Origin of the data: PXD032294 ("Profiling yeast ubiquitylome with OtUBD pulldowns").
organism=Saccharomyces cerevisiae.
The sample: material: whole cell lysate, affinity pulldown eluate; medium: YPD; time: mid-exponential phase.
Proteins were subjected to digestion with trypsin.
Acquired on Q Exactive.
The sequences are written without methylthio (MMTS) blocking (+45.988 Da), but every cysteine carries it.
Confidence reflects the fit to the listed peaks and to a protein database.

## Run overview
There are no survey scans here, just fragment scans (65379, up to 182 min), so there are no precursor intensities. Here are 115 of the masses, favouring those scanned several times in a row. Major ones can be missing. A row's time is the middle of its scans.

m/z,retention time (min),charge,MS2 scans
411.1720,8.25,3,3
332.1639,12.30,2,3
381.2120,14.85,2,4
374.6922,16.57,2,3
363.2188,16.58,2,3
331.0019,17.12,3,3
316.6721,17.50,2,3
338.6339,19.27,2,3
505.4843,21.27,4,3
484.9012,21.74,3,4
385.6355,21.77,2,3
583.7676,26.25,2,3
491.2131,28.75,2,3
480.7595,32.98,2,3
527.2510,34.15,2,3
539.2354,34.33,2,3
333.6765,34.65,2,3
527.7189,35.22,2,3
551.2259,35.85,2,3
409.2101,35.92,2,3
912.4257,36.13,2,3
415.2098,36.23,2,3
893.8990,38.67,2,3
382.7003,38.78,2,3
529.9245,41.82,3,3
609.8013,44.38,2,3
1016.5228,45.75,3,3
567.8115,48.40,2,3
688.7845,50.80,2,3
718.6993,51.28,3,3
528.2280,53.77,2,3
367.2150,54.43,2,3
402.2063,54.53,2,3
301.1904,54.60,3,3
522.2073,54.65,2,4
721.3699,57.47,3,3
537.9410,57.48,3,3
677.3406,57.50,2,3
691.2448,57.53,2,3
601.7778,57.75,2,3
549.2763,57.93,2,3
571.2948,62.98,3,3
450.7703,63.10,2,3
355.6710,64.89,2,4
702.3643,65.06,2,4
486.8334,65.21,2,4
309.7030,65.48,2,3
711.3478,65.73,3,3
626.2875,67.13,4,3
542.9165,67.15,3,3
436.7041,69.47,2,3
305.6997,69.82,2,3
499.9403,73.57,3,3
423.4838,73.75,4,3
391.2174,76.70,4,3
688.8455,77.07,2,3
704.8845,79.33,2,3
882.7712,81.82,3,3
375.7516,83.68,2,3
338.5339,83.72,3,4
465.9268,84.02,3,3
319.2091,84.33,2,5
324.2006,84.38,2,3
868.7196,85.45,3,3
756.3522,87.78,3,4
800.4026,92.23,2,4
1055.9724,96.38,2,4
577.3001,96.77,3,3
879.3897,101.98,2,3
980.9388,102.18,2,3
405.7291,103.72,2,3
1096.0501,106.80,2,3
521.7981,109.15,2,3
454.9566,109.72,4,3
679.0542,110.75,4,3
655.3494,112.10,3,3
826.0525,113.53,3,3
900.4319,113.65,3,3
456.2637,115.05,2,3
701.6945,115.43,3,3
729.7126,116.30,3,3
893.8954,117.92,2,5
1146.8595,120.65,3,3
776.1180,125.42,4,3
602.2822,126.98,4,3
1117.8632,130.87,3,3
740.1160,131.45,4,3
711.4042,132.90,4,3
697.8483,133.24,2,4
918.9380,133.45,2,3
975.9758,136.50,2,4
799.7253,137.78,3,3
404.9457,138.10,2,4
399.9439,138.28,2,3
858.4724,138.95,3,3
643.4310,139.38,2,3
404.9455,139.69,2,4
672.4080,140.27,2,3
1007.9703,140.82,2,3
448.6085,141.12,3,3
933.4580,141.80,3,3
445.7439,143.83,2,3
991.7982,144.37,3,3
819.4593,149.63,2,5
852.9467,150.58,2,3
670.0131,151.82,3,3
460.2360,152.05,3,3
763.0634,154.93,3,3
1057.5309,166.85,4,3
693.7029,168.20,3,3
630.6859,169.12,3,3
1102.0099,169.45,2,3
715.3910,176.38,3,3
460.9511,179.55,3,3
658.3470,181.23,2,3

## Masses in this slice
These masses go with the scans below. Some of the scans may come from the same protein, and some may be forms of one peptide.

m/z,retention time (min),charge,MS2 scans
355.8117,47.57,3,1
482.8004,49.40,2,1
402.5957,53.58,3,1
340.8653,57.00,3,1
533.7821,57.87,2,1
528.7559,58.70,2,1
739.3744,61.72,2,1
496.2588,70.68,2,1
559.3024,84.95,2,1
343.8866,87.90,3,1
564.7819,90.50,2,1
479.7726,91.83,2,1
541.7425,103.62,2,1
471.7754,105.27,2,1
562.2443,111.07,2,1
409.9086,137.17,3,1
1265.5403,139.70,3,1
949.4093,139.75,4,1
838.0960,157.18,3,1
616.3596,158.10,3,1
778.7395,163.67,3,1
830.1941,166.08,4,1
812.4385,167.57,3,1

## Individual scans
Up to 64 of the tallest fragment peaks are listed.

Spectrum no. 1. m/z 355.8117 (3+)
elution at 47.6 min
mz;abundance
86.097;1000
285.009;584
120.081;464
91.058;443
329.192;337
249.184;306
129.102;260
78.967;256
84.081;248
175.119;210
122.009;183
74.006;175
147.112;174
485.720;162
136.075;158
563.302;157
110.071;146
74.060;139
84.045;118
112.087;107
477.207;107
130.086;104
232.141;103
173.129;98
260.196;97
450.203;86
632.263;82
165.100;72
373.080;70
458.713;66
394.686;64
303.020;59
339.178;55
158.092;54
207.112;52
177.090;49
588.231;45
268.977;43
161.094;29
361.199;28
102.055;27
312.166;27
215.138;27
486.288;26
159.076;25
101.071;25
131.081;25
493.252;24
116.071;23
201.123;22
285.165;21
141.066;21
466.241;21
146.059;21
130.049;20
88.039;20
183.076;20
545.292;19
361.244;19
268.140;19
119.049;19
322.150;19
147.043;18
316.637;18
Potential peptides:
1. CQRPGCPGR (confidence 99%)
Protein: Eukaryotic translation initiation factor 2 subunit gamma (GCD11, P32481)
Matched peaks: 175.12 y1, 232.14 y2, 329.19 y3, 165.10 y3(2+), 632.26 y6, 316.64 y6(2+), 394.69 y7(2+), 458.71 y8(2+), 588.23 b5, 158.09 y1-17, 312.17 y3-17, 450.20 y8-17(2+), 122.01 a1, 84.05 imm Q-17, 101.07 imm Q, 112.09 imm R-17

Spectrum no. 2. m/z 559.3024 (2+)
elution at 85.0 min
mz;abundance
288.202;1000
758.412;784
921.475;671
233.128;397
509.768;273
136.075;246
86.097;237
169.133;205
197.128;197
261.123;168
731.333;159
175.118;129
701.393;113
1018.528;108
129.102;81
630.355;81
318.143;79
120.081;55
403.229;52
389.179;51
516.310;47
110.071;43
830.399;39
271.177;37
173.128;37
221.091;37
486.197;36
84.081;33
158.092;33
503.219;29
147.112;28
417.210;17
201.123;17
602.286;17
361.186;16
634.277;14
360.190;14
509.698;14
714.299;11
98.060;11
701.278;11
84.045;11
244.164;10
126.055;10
Potential peptides:
1. VPYGANIDIR (confidence 99%)
Protein: GPN-loop GTPase 1 (NPA3, P47122)
Matched peaks: 175.12 y1, 288.20 y2, 403.23 y3, 516.31 y4, 630.36 y5, 701.39 y6, 758.41 y7, 921.48 y8, 1018.53 y9, 509.77 y9(2+), 197.13 b2, 360.19 b3, 417.21 b4, 602.29 b6, 830.40 b8, 158.09 y1-17, 271.18 y2-17, 169.13 a2, 221.09 int(YG), 233.13 int(PY-28), 261.12 int(PY), 318.14 int(PYG), 389.18 int(PYGA), 86.10 imm L/I, 136.08 imm Y

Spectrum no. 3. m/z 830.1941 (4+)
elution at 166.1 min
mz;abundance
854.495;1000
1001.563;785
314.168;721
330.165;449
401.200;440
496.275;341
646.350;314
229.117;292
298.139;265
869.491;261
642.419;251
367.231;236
Potential peptides:
1. TVEALVESVSAVIAHNEYFQKFPDSPLVVK at M+1 (confidence 60%)
Protein: Folic acid synthesis protein FOL1 (FOL1, P53848), if the peptide is right
Matched peaks: 642.42 y6, 854.50 y8, 1001.56 y9, 330.17 b3, 401.20 b4, 496.28 b5-18, 229.12 int(VE), 314.17 int(EAL)

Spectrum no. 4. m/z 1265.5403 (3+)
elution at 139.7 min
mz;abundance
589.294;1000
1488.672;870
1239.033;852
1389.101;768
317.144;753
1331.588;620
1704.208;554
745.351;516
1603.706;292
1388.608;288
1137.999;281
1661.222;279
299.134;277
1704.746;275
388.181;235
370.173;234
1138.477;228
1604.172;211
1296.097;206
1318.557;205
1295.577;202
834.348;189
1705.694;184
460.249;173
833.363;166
Potential peptides:
1. SSAAASDNDSIDAISDLEEDANDGLVDRDEDEGVER (confidence 90%)
Protein: GPN-loop GTPase 1 (NPA3, P47122)
Matched peaks: 460.25 y4, 589.29 y5, 833.36 y7, 1488.67 y13, 1603.71 y14, 1138.00 y20(2+), 1239.03 y22(2+), 1295.58 y23(2+), 1388.61 y25(2+), 1704.21 y31(2+), 317.14 b4, 388.18 b5, 1318.56 b14, 299.13 b4-18, 370.17 b5-18, 1389.10 y25(2+) M+1

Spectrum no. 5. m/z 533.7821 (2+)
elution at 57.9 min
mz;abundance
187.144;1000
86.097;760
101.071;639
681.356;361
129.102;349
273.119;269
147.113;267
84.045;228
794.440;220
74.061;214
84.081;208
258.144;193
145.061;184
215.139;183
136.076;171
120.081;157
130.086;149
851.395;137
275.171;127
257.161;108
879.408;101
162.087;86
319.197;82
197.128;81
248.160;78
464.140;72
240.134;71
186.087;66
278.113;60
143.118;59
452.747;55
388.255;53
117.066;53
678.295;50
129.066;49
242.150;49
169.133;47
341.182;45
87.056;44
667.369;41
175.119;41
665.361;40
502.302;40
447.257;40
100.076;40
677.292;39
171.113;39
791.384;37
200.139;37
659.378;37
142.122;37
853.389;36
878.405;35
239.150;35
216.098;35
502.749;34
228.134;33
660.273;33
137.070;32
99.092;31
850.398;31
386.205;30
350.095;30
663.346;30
Potential peptides:
1. SGQLFSQATK (confidence 99%)
Protein: Importin subunit beta-1 (KAP95, Q06142)
Matched peaks: 147.11 y1, 248.16 y2, 319.20 y3, 447.26 y4, 681.36 y6, 341.18 y6(2+), 794.44 y7, 145.06 b2, 273.12 b3, 386.21 b4, 129.10 y1-18, 130.09 y1-17, 663.35 y6-18, 452.75 y8-18(2+), 117.07 a2, 74.06 imm T, 84.05 imm Q-17, 84.08 imm K-17, 86.10 imm L/I, 101.07 imm Q, 120.08 imm F

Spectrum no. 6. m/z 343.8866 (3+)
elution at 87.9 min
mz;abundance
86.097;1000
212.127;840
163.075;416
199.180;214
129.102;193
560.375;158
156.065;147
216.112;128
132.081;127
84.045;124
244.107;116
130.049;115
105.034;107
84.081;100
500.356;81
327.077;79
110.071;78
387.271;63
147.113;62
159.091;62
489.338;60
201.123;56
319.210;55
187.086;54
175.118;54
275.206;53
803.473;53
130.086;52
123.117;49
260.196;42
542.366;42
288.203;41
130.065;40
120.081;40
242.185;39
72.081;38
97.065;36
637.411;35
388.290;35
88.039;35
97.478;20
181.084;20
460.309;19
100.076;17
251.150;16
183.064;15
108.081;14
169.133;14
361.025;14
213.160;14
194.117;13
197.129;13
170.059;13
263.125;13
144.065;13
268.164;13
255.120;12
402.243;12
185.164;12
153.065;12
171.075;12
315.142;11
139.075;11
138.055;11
Potential peptides:
1. LIGWATIKK (confidence 99%)
Protein: Eukaryotic translation initiation factor 2 subunit gamma (GCD11, P32481)
Matched peaks: 147.11 y1, 275.21 y2, 388.29 y3, 489.34 y4, 560.38 y5, 803.47 y7, 402.24 y7(2+), 129.10 y1-18, 130.09 y1-17, 542.37 y5-18, 199.18 a2, 315.14 int(GWA), 84.08 imm K-17, 86.10 imm L/I, 159.09 imm W

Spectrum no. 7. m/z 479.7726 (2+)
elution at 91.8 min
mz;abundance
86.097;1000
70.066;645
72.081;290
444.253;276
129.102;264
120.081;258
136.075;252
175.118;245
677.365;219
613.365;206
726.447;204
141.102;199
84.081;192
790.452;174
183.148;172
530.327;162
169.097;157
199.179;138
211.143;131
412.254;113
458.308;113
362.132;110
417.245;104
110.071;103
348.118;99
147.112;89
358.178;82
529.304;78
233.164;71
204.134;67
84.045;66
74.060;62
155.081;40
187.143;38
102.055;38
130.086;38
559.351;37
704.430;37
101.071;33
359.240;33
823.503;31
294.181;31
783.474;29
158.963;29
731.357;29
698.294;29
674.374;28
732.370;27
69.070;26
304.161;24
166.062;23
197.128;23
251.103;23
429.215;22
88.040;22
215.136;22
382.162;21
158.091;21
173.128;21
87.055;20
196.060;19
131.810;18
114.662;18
Potential peptides:
1. APLM[Oxidation]ILER (confidence 99%)
Protein: Methylenetetrahydrofolate reductase 2 (MET13, P53128)
Matched peaks: 175.12 y1, 304.16 y2, 417.25 y3, 530.33 y4, 677.37 y5, 790.45 y6, 444.25 y7(2+), 169.10 b2, 429.22 b4, 158.09 y1-17, 613.37 y5-64, 726.45 y6-64, 823.50 y7-64, 412.25 y7-64(2+), 141.10 a2, 183.15 int(PL-28), 211.14 int(PL), 358.18 int(PLM[Oxidation]), 70.07 imm P, 84.05 imm E-18, 86.10 imm L/I, 102.06 imm E

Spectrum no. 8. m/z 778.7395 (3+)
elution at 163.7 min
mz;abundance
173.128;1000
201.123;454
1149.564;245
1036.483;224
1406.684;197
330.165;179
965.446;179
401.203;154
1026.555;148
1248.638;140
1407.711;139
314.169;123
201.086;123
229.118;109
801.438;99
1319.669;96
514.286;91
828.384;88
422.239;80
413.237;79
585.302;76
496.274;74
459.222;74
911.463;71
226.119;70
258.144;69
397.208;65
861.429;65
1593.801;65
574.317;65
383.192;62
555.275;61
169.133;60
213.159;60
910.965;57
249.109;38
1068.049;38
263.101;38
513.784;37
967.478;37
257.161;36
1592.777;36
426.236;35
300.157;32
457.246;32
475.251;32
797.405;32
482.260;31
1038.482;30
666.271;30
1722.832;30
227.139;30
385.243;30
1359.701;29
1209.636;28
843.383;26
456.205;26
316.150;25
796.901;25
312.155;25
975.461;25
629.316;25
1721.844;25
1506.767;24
Potential peptides:
1. TVEALVESVSAVIAHNEYFQK (confidence 99%)
Protein: Folic acid synthesis protein FOL1 (FOL1, P53848)
Matched peaks: 422.24 y3, 585.30 y4, 828.38 y6, 965.45 y7, 1036.48 y8, 1149.56 y9, 1248.64 y10, 1319.67 y11, 796.90 y14(2+), 1721.84 y15, 861.43 y15(2+), 910.97 y16(2+), 201.12 b2, 330.17 b3, 401.20 b4, 514.29 b5, 257.16 y2-18, 258.14 y2-17, 312.16 b3-18, 383.19 b4-18, 496.27 b5-18, 173.13 a2, 201.09 int(EA), 213.16 int(LV), 229.12 int(VE), 300.16 int(VEA), 314.17 int(EAL), 316.15 int(VES), 413.24 int(VEAL), 797.41 y14(2+) M+1, 911.46 y16(2+) M+1

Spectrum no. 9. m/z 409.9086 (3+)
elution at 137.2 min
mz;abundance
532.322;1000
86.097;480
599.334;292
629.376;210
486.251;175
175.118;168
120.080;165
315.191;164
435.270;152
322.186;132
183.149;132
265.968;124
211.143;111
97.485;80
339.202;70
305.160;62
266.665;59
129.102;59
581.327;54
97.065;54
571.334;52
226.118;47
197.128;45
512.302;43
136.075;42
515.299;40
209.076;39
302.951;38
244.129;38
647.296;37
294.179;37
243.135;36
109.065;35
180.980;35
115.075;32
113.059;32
Potential peptides:
1. DKLELPPIFR (confidence 99%)
Protein: Putative mitochondrial carnitine O-acetyltransferase (YAT1, P80235)
Matched peaks: 175.12 y1, 322.19 y2, 435.27 y3, 532.32 y4, 266.67 y4(2+), 629.38 y5, 315.19 y5(2+), 244.13 b2, 486.25 b4, 599.33 b5, 305.16 y2-17, 515.30 y4-17, 226.12 b2-18, 339.20 b3-18, 581.33 b5-18, 183.15 int(LP-28), 211.14 int(LP), 243.14 int(LE), 86.10 imm L/I, 120.08 imm F

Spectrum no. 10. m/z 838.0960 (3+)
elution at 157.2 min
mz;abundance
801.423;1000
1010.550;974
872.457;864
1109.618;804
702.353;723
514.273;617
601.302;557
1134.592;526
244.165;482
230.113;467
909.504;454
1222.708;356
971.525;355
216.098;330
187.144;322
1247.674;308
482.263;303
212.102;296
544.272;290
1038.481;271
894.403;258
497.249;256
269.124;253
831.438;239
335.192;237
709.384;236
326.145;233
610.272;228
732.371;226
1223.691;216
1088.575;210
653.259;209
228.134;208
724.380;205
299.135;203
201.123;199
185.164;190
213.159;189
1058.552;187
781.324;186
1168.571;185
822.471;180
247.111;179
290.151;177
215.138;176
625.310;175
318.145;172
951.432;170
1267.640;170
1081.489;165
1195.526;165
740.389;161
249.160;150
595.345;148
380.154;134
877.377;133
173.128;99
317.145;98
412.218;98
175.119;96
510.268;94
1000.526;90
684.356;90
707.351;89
Potential peptides:
1. VM[Oxidation]ENYQLGPNGAIVTSLNLFSTK (confidence 99%)
Protein: GPN-loop GTPase 1 (NPA3, P47122)
Matched peaks: 335.19 y3, 482.26 y4, 595.35 y5, 709.38 y6, 822.47 y7, 909.50 y8, 1010.55 y9, 1109.62 y10, 1222.71 y11, 247.11 b2, 653.26 b5, 781.32 b6, 894.40 b7, 951.43 b8, 801.42 y16-17(2+), 877.38 b7-17, 269.12 int(GPN), 326.15 int(GPNG)

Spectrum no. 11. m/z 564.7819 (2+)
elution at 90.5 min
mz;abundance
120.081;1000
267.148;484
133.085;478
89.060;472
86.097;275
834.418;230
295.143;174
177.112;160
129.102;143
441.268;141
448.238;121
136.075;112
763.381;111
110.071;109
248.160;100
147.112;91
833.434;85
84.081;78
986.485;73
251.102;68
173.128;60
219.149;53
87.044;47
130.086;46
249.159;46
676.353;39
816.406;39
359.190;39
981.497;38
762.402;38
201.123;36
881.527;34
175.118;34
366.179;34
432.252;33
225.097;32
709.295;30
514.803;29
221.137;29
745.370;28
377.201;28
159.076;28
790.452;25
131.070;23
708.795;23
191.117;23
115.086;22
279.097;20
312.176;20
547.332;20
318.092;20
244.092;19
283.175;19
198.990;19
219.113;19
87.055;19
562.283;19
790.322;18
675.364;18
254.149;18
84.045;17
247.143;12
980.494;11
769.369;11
Potential peptides:
1. FFASLN[Deamidated]AETK (confidence 70%)
Protein: Purine-cytosine permease FCY2 (FCY2, P17064), if the peptide is right
Matched peaks: 147.11 y1, 248.16 y2, 377.20 y3, 448.24 y4, 676.35 y6, 763.38 y7, 834.42 y8, 295.14 b2, 366.18 b3, 129.10 y1-18, 130.09 y1-17, 359.19 y3-18, 745.37 y7-18, 816.41 y8-18, 267.15 a2, 159.08 int(AS), 173.13 int(SL-28), 191.12 int(FA-28), 201.12 int(SL), 219.11 int(FA), 84.05 imm E-18, 84.08 imm K-17, 86.10 imm L/I, 120.08 imm F

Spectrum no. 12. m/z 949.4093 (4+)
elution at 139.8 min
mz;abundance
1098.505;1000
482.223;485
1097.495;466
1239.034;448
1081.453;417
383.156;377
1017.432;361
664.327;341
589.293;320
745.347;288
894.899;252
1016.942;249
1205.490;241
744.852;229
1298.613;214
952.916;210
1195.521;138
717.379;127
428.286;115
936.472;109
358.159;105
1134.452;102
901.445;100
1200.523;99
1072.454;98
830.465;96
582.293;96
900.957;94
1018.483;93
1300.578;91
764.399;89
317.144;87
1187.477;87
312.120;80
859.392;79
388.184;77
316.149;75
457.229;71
Same neutral mass as scan 4, at another charge and at about the same time. Shared peaks include scan 4's b4, b5, y5 and y22(2+).
Potential peptides:
1. SSAAASDNDSIDAISDLEEDANDGLVDRDEDEGVER (confidence 90%)
Protein: GPN-loop GTPase 1 (NPA3, P47122)
Matched peaks: 589.29 y5, 744.85 y13(2+), 859.39 y15(2+), 894.90 y16(2+), 1016.94 y18(2+), 1081.45 y19(2+), 1195.52 y21(2+), 1239.03 y22(2+), 317.14 b4, 388.18 b5, 1134.45 b12, 1205.49 b13, 1072.45 y19-18(2+), 1187.48 b13-18, 1300.58 b14-18, 316.15 int(DSI), 358.16 int(DLE), 745.35 y13(2+) M+1

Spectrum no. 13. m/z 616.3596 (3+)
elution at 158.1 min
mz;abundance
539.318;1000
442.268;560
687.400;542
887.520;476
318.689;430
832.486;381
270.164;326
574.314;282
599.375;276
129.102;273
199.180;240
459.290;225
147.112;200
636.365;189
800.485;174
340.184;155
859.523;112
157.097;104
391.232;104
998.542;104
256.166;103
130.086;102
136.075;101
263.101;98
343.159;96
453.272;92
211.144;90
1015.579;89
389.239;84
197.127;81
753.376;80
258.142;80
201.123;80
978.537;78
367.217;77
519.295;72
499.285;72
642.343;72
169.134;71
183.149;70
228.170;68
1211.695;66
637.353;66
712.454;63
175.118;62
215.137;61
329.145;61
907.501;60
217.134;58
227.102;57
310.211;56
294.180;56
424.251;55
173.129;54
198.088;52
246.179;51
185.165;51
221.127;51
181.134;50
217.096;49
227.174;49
Potential peptides:
1. KAELPPPVQSIIDNVVK (confidence 99%)
Protein: Folic acid synthesis protein FOL1 (FOL1, P53848)
Matched peaks: 147.11 y1, 246.18 y2, 173.13 y3(2+), 459.29 y4, 574.31 y5, 687.40 y6, 800.49 y7, 887.52 y8, 1015.58 y9, 1211.70 y11, 442.27 b4, 539.32 b5, 270.16 b5(2+), 636.37 b6, 318.69 b6(2+), 367.22 b7(2+), 832.49 b8, 129.10 y1-18, 130.09 y1-17, 228.17 y2-18, 998.54 y9-17, 499.29 y9-18(2+), 424.25 b4-18, 169.13 int(PV-28), 183.15 int(LP-28), 197.13 int(PV), 199.18 int(II-28), 201.12 int(SI), 211.14 int(LP), 227.17 int(II), 294.18 int(PPV), 329.15 int(DNV), 340.18 int(ELP), 343.16 int(IDN), 391.23 int(PPPV)

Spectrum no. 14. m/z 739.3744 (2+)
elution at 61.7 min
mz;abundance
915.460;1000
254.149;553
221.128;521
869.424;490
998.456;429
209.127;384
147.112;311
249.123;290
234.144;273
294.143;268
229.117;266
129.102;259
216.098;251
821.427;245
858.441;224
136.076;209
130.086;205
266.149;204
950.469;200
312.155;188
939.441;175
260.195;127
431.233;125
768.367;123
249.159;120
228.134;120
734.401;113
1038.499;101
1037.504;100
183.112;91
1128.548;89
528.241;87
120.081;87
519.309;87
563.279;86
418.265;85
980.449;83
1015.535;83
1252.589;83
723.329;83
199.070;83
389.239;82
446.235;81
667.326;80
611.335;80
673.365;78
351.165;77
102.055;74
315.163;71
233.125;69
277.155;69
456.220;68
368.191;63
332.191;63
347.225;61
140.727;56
Potential peptides:
1. TFTNVGGQNLNNAK (confidence 99%)
Protein: Mitochondrial carrier protein MTM1 (MTM1, P53320)
Matched peaks: 147.11 y1, 332.19 y3, 446.24 y4, 673.37 y6, 858.44 y8, 915.46 y9, 249.12 b2, 563.28 b5, 129.10 y1-18, 130.09 y1-17, 315.16 y3-17, 1128.55 b11-18, 221.13 a2, 456.22 int(NLNN), 120.08 imm F

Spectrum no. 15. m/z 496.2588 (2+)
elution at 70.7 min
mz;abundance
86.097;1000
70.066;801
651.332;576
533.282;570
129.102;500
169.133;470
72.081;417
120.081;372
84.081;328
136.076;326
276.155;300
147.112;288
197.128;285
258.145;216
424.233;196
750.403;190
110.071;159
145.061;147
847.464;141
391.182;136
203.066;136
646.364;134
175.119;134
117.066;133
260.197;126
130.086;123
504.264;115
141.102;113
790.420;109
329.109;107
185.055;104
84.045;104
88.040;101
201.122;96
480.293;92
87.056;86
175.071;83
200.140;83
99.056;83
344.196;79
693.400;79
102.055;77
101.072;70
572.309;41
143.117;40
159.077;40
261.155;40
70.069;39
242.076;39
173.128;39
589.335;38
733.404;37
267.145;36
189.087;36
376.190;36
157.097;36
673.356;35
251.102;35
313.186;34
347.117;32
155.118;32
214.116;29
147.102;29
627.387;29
Potential peptides:
1. GSPVFIDEK (confidence 99%)
Protein: K(+)/H(+) antiporter 1 (KHA1, P40309)
Matched peaks: 147.11 y1, 276.16 y2, 391.18 y3, 504.26 y4, 651.33 y5, 750.40 y6, 424.23 y7(2+), 145.06 b2, 129.10 y1-18, 130.09 y1-17, 258.15 y2-18, 117.07 a2, 214.12 a3, 169.13 int(PV-28), 197.13 int(PV), 344.20 int(PVF), 572.31 int(PVFID), 70.07 imm P, 72.08 imm V, 84.05 imm E-18, 84.08 imm K-17, 86.10 imm L/I, 88.04 imm D, 102.06 imm E, 120.08 imm F

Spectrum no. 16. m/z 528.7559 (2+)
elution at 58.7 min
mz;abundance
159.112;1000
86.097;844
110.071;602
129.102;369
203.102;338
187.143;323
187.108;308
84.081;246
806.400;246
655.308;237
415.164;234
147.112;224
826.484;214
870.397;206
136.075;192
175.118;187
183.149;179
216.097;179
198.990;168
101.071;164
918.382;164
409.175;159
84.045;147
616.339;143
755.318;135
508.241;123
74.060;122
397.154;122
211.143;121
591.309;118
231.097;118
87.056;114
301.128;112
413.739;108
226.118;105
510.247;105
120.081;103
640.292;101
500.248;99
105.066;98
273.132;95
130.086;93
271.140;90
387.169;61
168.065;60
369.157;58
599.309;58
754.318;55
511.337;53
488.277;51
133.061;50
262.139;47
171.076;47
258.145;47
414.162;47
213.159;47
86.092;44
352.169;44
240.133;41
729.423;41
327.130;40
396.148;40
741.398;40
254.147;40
Potential peptides:
1. SVSQFVM[Oxidation]DK (confidence 99%)
Protein: Folic acid synthesis protein FOL1 (FOL1, P53848)
Matched peaks: 147.11 y1, 262.14 y2, 409.18 y3, 508.24 y4, 655.31 y5, 870.40 y7, 187.11 b2, 129.10 y1-18, 130.09 y1-17, 591.31 y5-64, 806.40 y7-64, 159.11 a2, 84.05 imm Q-17, 84.08 imm K-17, 101.07 imm Q, 120.08 imm F

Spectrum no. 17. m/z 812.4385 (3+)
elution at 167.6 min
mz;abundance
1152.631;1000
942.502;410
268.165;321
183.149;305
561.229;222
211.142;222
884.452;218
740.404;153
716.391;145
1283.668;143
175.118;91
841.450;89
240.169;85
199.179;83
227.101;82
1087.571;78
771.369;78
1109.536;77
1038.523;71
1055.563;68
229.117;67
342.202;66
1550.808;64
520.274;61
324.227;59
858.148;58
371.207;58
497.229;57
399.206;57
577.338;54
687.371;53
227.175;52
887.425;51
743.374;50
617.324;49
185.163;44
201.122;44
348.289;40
Potential peptides:
1. AAGM[Oxidation]DVPIIPGIMPITTYAAFLR at M+1 (confidence 99%)
Protein: Methylenetetrahydrofolate reductase 2 (MET13, P53128)
Matched peaks: 175.12 y1, 577.34 y5, 740.40 y6, 841.45 y7, 942.50 y8, 1055.56 y9, 1152.63 y10, 1283.67 y11, 1550.81 y14, 561.23 b6, 771.37 b8, 884.45 b9, 1038.52 b11, 497.23 b6-64, 743.37 a8, 183.15 int(PI-28), 199.18 int(II-28), 211.14 int(PI), 227.18 int(II), 268.17 int(IPG), 324.23 int(PII), 399.21 int(PGIM)

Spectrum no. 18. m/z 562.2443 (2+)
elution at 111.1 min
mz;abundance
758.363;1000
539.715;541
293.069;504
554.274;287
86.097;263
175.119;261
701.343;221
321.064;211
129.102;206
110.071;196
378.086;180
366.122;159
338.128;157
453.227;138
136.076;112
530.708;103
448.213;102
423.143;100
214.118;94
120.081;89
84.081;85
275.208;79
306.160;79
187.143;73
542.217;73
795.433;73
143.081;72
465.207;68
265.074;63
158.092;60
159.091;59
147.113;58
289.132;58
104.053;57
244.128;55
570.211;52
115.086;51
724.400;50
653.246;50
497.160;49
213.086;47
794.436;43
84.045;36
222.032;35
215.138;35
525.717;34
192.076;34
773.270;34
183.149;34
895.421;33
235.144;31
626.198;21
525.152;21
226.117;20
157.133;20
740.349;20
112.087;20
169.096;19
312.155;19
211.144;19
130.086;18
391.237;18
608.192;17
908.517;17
Potential peptides: unassigned

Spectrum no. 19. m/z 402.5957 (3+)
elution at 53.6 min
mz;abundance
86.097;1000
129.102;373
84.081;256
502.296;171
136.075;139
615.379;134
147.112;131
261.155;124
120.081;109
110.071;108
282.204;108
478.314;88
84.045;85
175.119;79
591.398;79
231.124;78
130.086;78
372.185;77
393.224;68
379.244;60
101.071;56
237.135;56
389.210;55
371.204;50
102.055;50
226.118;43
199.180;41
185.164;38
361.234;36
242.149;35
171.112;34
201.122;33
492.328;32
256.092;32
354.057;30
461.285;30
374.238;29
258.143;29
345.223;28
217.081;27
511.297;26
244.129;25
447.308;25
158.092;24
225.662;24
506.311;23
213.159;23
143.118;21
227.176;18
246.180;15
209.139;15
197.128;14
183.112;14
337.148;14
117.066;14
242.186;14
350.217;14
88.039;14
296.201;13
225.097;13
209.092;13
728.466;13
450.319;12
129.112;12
Potential peptides:
1. LKHVIILQNK (confidence 99%)
Protein: Eukaryotic translation initiation factor 2 subunit gamma (GCD11, P32481)
Matched peaks: 147.11 y1, 261.16 y2, 389.21 y3, 502.30 y4, 615.38 y5, 728.47 y6, 242.19 b2, 379.24 b3, 478.31 b4, 591.40 b5, 296.20 b5(2+), 129.10 y1-18, 130.09 y1-17, 244.13 y2-17, 371.20 y3-18, 372.19 y3-17, 361.23 b3-18, 461.29 b4-17, 450.32 a4, 185.16 int(VI-28), 199.18 int(II-28), 209.14 int(HV-28), 213.16 int(VI), 227.18 int(II), 237.14 int(HV), 242.15 int(LQ), 350.22 int(HVI), 84.05 imm Q-17, 84.08 imm K-17, 86.10 imm L/I, 101.07 imm Q, 110.07 imm H

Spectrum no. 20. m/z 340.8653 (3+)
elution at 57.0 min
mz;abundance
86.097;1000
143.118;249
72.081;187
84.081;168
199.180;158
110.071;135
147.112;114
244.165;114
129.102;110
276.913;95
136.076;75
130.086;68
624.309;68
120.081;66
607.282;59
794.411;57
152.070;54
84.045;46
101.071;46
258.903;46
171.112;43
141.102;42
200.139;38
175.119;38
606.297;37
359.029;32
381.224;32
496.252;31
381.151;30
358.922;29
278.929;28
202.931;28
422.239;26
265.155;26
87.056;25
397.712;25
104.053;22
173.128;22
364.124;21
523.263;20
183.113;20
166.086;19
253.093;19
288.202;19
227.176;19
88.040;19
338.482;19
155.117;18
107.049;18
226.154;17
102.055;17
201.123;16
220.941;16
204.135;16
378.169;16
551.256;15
Potential peptides:
1. LIGLQDHPK (confidence 99%)
Protein: Importin subunit beta-1 (KAP95, Q06142)
Matched peaks: 147.11 y1, 244.17 y2, 381.22 y3, 496.25 y4, 624.31 y5, 794.41 y7, 397.71 y7(2+), 227.18 b2, 129.10 y1-18, 130.09 y1-17, 226.15 y2-18, 606.30 y5-18, 607.28 y5-17, 199.18 a2, 143.12 int(IG-28), 171.11 int(IG), 253.09 int(DH), 381.15 int(QDH), 84.05 imm Q-17, 84.08 imm K-17, 86.10 imm L/I, 88.04 imm D, 101.07 imm Q, 110.07 imm H

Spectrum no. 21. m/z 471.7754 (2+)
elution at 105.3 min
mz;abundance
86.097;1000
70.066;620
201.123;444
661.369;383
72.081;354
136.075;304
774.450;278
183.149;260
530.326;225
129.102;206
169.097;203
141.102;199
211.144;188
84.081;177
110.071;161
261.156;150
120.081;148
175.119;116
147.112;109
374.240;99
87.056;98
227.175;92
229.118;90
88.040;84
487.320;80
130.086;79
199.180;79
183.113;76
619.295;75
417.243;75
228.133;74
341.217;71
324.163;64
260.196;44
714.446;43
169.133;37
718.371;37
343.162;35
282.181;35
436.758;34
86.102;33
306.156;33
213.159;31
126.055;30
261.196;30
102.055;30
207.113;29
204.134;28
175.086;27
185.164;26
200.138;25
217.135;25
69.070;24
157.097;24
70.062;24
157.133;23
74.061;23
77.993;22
Compared with scan 7, this peptide measures about 15.99 Da lighter. The peaks in common include that scan's b2, y1, y3 and y4. Shifted by that mass: that scan's y5 to 661.37, y6 to 774.45.
Potential peptides:
1. APLMILER (confidence 98%)
Protein: Methylenetetrahydrofolate reductase 2 (MET13, P53128)
Matched peaks: 175.12 y1, 417.24 y3, 530.33 y4, 661.37 y5, 774.45 y6, 169.10 b2, 282.18 b3, 141.10 a2, 183.15 int(PL-28), 199.18 int(IL-28), 211.14 int(PL), 227.18 int(IL), 70.07 imm P, 86.10 imm L/I, 102.06 imm E

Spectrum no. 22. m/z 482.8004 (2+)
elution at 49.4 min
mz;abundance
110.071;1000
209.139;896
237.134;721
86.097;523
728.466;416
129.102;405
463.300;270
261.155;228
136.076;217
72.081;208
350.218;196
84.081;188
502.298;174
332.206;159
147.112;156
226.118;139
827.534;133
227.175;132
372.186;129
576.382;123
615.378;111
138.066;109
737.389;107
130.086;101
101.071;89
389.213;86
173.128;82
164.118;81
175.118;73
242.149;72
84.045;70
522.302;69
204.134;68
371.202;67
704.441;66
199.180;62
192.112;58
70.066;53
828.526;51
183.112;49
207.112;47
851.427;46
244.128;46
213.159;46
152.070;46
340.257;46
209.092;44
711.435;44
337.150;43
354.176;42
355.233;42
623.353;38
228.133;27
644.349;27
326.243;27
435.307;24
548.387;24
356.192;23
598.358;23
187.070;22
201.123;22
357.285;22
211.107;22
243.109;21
Against scan 19, this peptide measures about 241.18 Da lighter. The peaks in common include that scan's y1, y2, y3, y4, y5 and y6. Moved by the same mass: scan 19's b4 to 237.13 (b2 here), b5 to 350.22 (b3 here).
Potential peptides:
1. HVIILQNK (confidence 99%)
Protein: Eukaryotic translation initiation factor 2 subunit gamma (GCD11, P32481)
Matched peaks: 147.11 y1, 261.16 y2, 389.21 y3, 502.30 y4, 615.38 y5, 728.47 y6, 827.53 y7, 237.13 b2, 350.22 b3, 463.30 b4, 576.38 b5, 704.44 b6, 129.10 y1-18, 130.09 y1-17, 244.13 y2-17, 371.20 y3-18, 372.19 y3-17, 598.36 y5-17, 711.44 y6-17, 332.21 b3-18, 209.14 a2, 435.31 a4, 548.39 a5, 199.18 int(II-28), 213.16 int(VI), 227.18 int(II), 242.15 int(LQ), 243.11 int(QN), 326.24 int(VII), 340.26 int(IIL), 355.23 int(ILQ), 356.19 int(LQN), 72.08 imm V, 84.05 imm Q-17, 84.08 imm K-17, 86.10 imm L/I, 101.07 imm Q, 110.07 imm H

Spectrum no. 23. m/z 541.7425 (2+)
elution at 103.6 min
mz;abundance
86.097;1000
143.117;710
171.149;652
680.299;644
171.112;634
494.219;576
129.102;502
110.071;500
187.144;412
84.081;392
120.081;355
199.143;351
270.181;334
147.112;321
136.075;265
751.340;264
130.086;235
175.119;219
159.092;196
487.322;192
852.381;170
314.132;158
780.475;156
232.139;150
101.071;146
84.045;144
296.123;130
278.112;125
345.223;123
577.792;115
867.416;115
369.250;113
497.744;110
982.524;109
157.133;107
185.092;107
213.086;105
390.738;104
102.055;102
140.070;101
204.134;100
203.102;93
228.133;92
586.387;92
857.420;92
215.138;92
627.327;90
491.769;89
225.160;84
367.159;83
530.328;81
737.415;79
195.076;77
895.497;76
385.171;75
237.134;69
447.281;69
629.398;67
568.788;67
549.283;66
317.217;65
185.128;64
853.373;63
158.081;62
Potential peptides:
1. ETTAWCIGR (confidence 99%)
Protein: Importin subunit beta-1 (KAP95, Q06142)
Matched peaks: 175.12 y1, 232.14 y2, 345.22 y3, 494.22 y4, 680.30 y5, 751.34 y6, 852.38 y7, 213.09 b2-18, 314.13 b3-18, 385.17 b4-18, 102.06 a1, 203.10 a2, 84.05 imm E-18, 86.10 imm L/I, 159.09 imm W

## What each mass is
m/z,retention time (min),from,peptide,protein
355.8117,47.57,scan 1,CQRPGCPGR,GCD11
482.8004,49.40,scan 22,HVIILQNK,GCD11
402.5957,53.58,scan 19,LKHVIILQNK,GCD11
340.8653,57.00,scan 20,LIGLQDHPK,KAP95
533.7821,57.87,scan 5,SGQLFSQATK,KAP95
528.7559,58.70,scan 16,SVSQFVM[Oxidation]DK,FOL1
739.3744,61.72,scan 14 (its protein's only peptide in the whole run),TFTNVGGQNLNNAK,MTM1 (rests on one peptide)
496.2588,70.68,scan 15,GSPVFIDEK,KHA1
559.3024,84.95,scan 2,VPYGANIDIR,NPA3
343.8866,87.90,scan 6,LIGWATIKK,GCD11
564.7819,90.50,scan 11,FFASLN[Deamidated]AETK (uncertain),"FCY2, if the peptide is right"
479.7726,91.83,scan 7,APLM[Oxidation]ILER,MET13
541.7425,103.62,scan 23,ETTAWCIGR,KAP95
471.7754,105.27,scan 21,APLMILER,MET13
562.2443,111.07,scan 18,unknown,-
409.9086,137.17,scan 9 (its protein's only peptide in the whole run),DKLELPPIFR,YAT1 (rests on one peptide)
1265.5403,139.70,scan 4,SSAAASDNDSIDAISDLEEDANDGLVDRDEDEGVER,NPA3
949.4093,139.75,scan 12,SSAAASDNDSIDAISDLEEDANDGLVDRDEDEGVER,NPA3
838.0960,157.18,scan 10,VM[Oxidation]ENYQLGPNGAIVTSLNLFSTK,NPA3
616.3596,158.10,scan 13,KAELPPPVQSIIDNVVK,FOL1
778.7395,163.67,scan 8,TVEALVESVSAVIAHNEYFQK,FOL1
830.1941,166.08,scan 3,TVEALVESVSAVIAHNEYFQKFPDSPLVVK at M+1 (uncertain),"FOL1, if the peptide is right"
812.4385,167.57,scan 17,AAGM[Oxidation]DVPIIPGIMPITTYAAFLR at M+1,MET13

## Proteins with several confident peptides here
- Scans 1, 6, 19 and 22: 4 peptides of Eukaryotic translation initiation factor 2 subunit gamma (GCD11, P32481). These scans cover residues 174-182, 241-250 and 511-519 of its 527 residues.
- Scans 2, 4, 10 and 12: 3 peptides of GPN-loop GTPase 1 (NPA3, P47122). These scans cover residues 46-55, 63-85 and 299-334 of its 385 residues.
- Scans 5, 20 and 23: 3 peptides of Importin subunit beta-1 (KAP95, Q06142). These scans cover residues 429-437, 460-468 and 836-845 of its 861 residues.
- Scans 7, 17 and 21: 2 peptides of Methylenetetrahydrofolate reductase 2 (MET13, P53128). These scans cover residues 206-228 and 289-296 of its 600 residues.
- Scans 8, 13 and 16: 3 peptides of Folic acid synthesis protein FOL1 (FOL1, P53848). These scans cover residues 99-107, 184-200 and 209-229 of its 824 residues. Scan 3 may belong here too.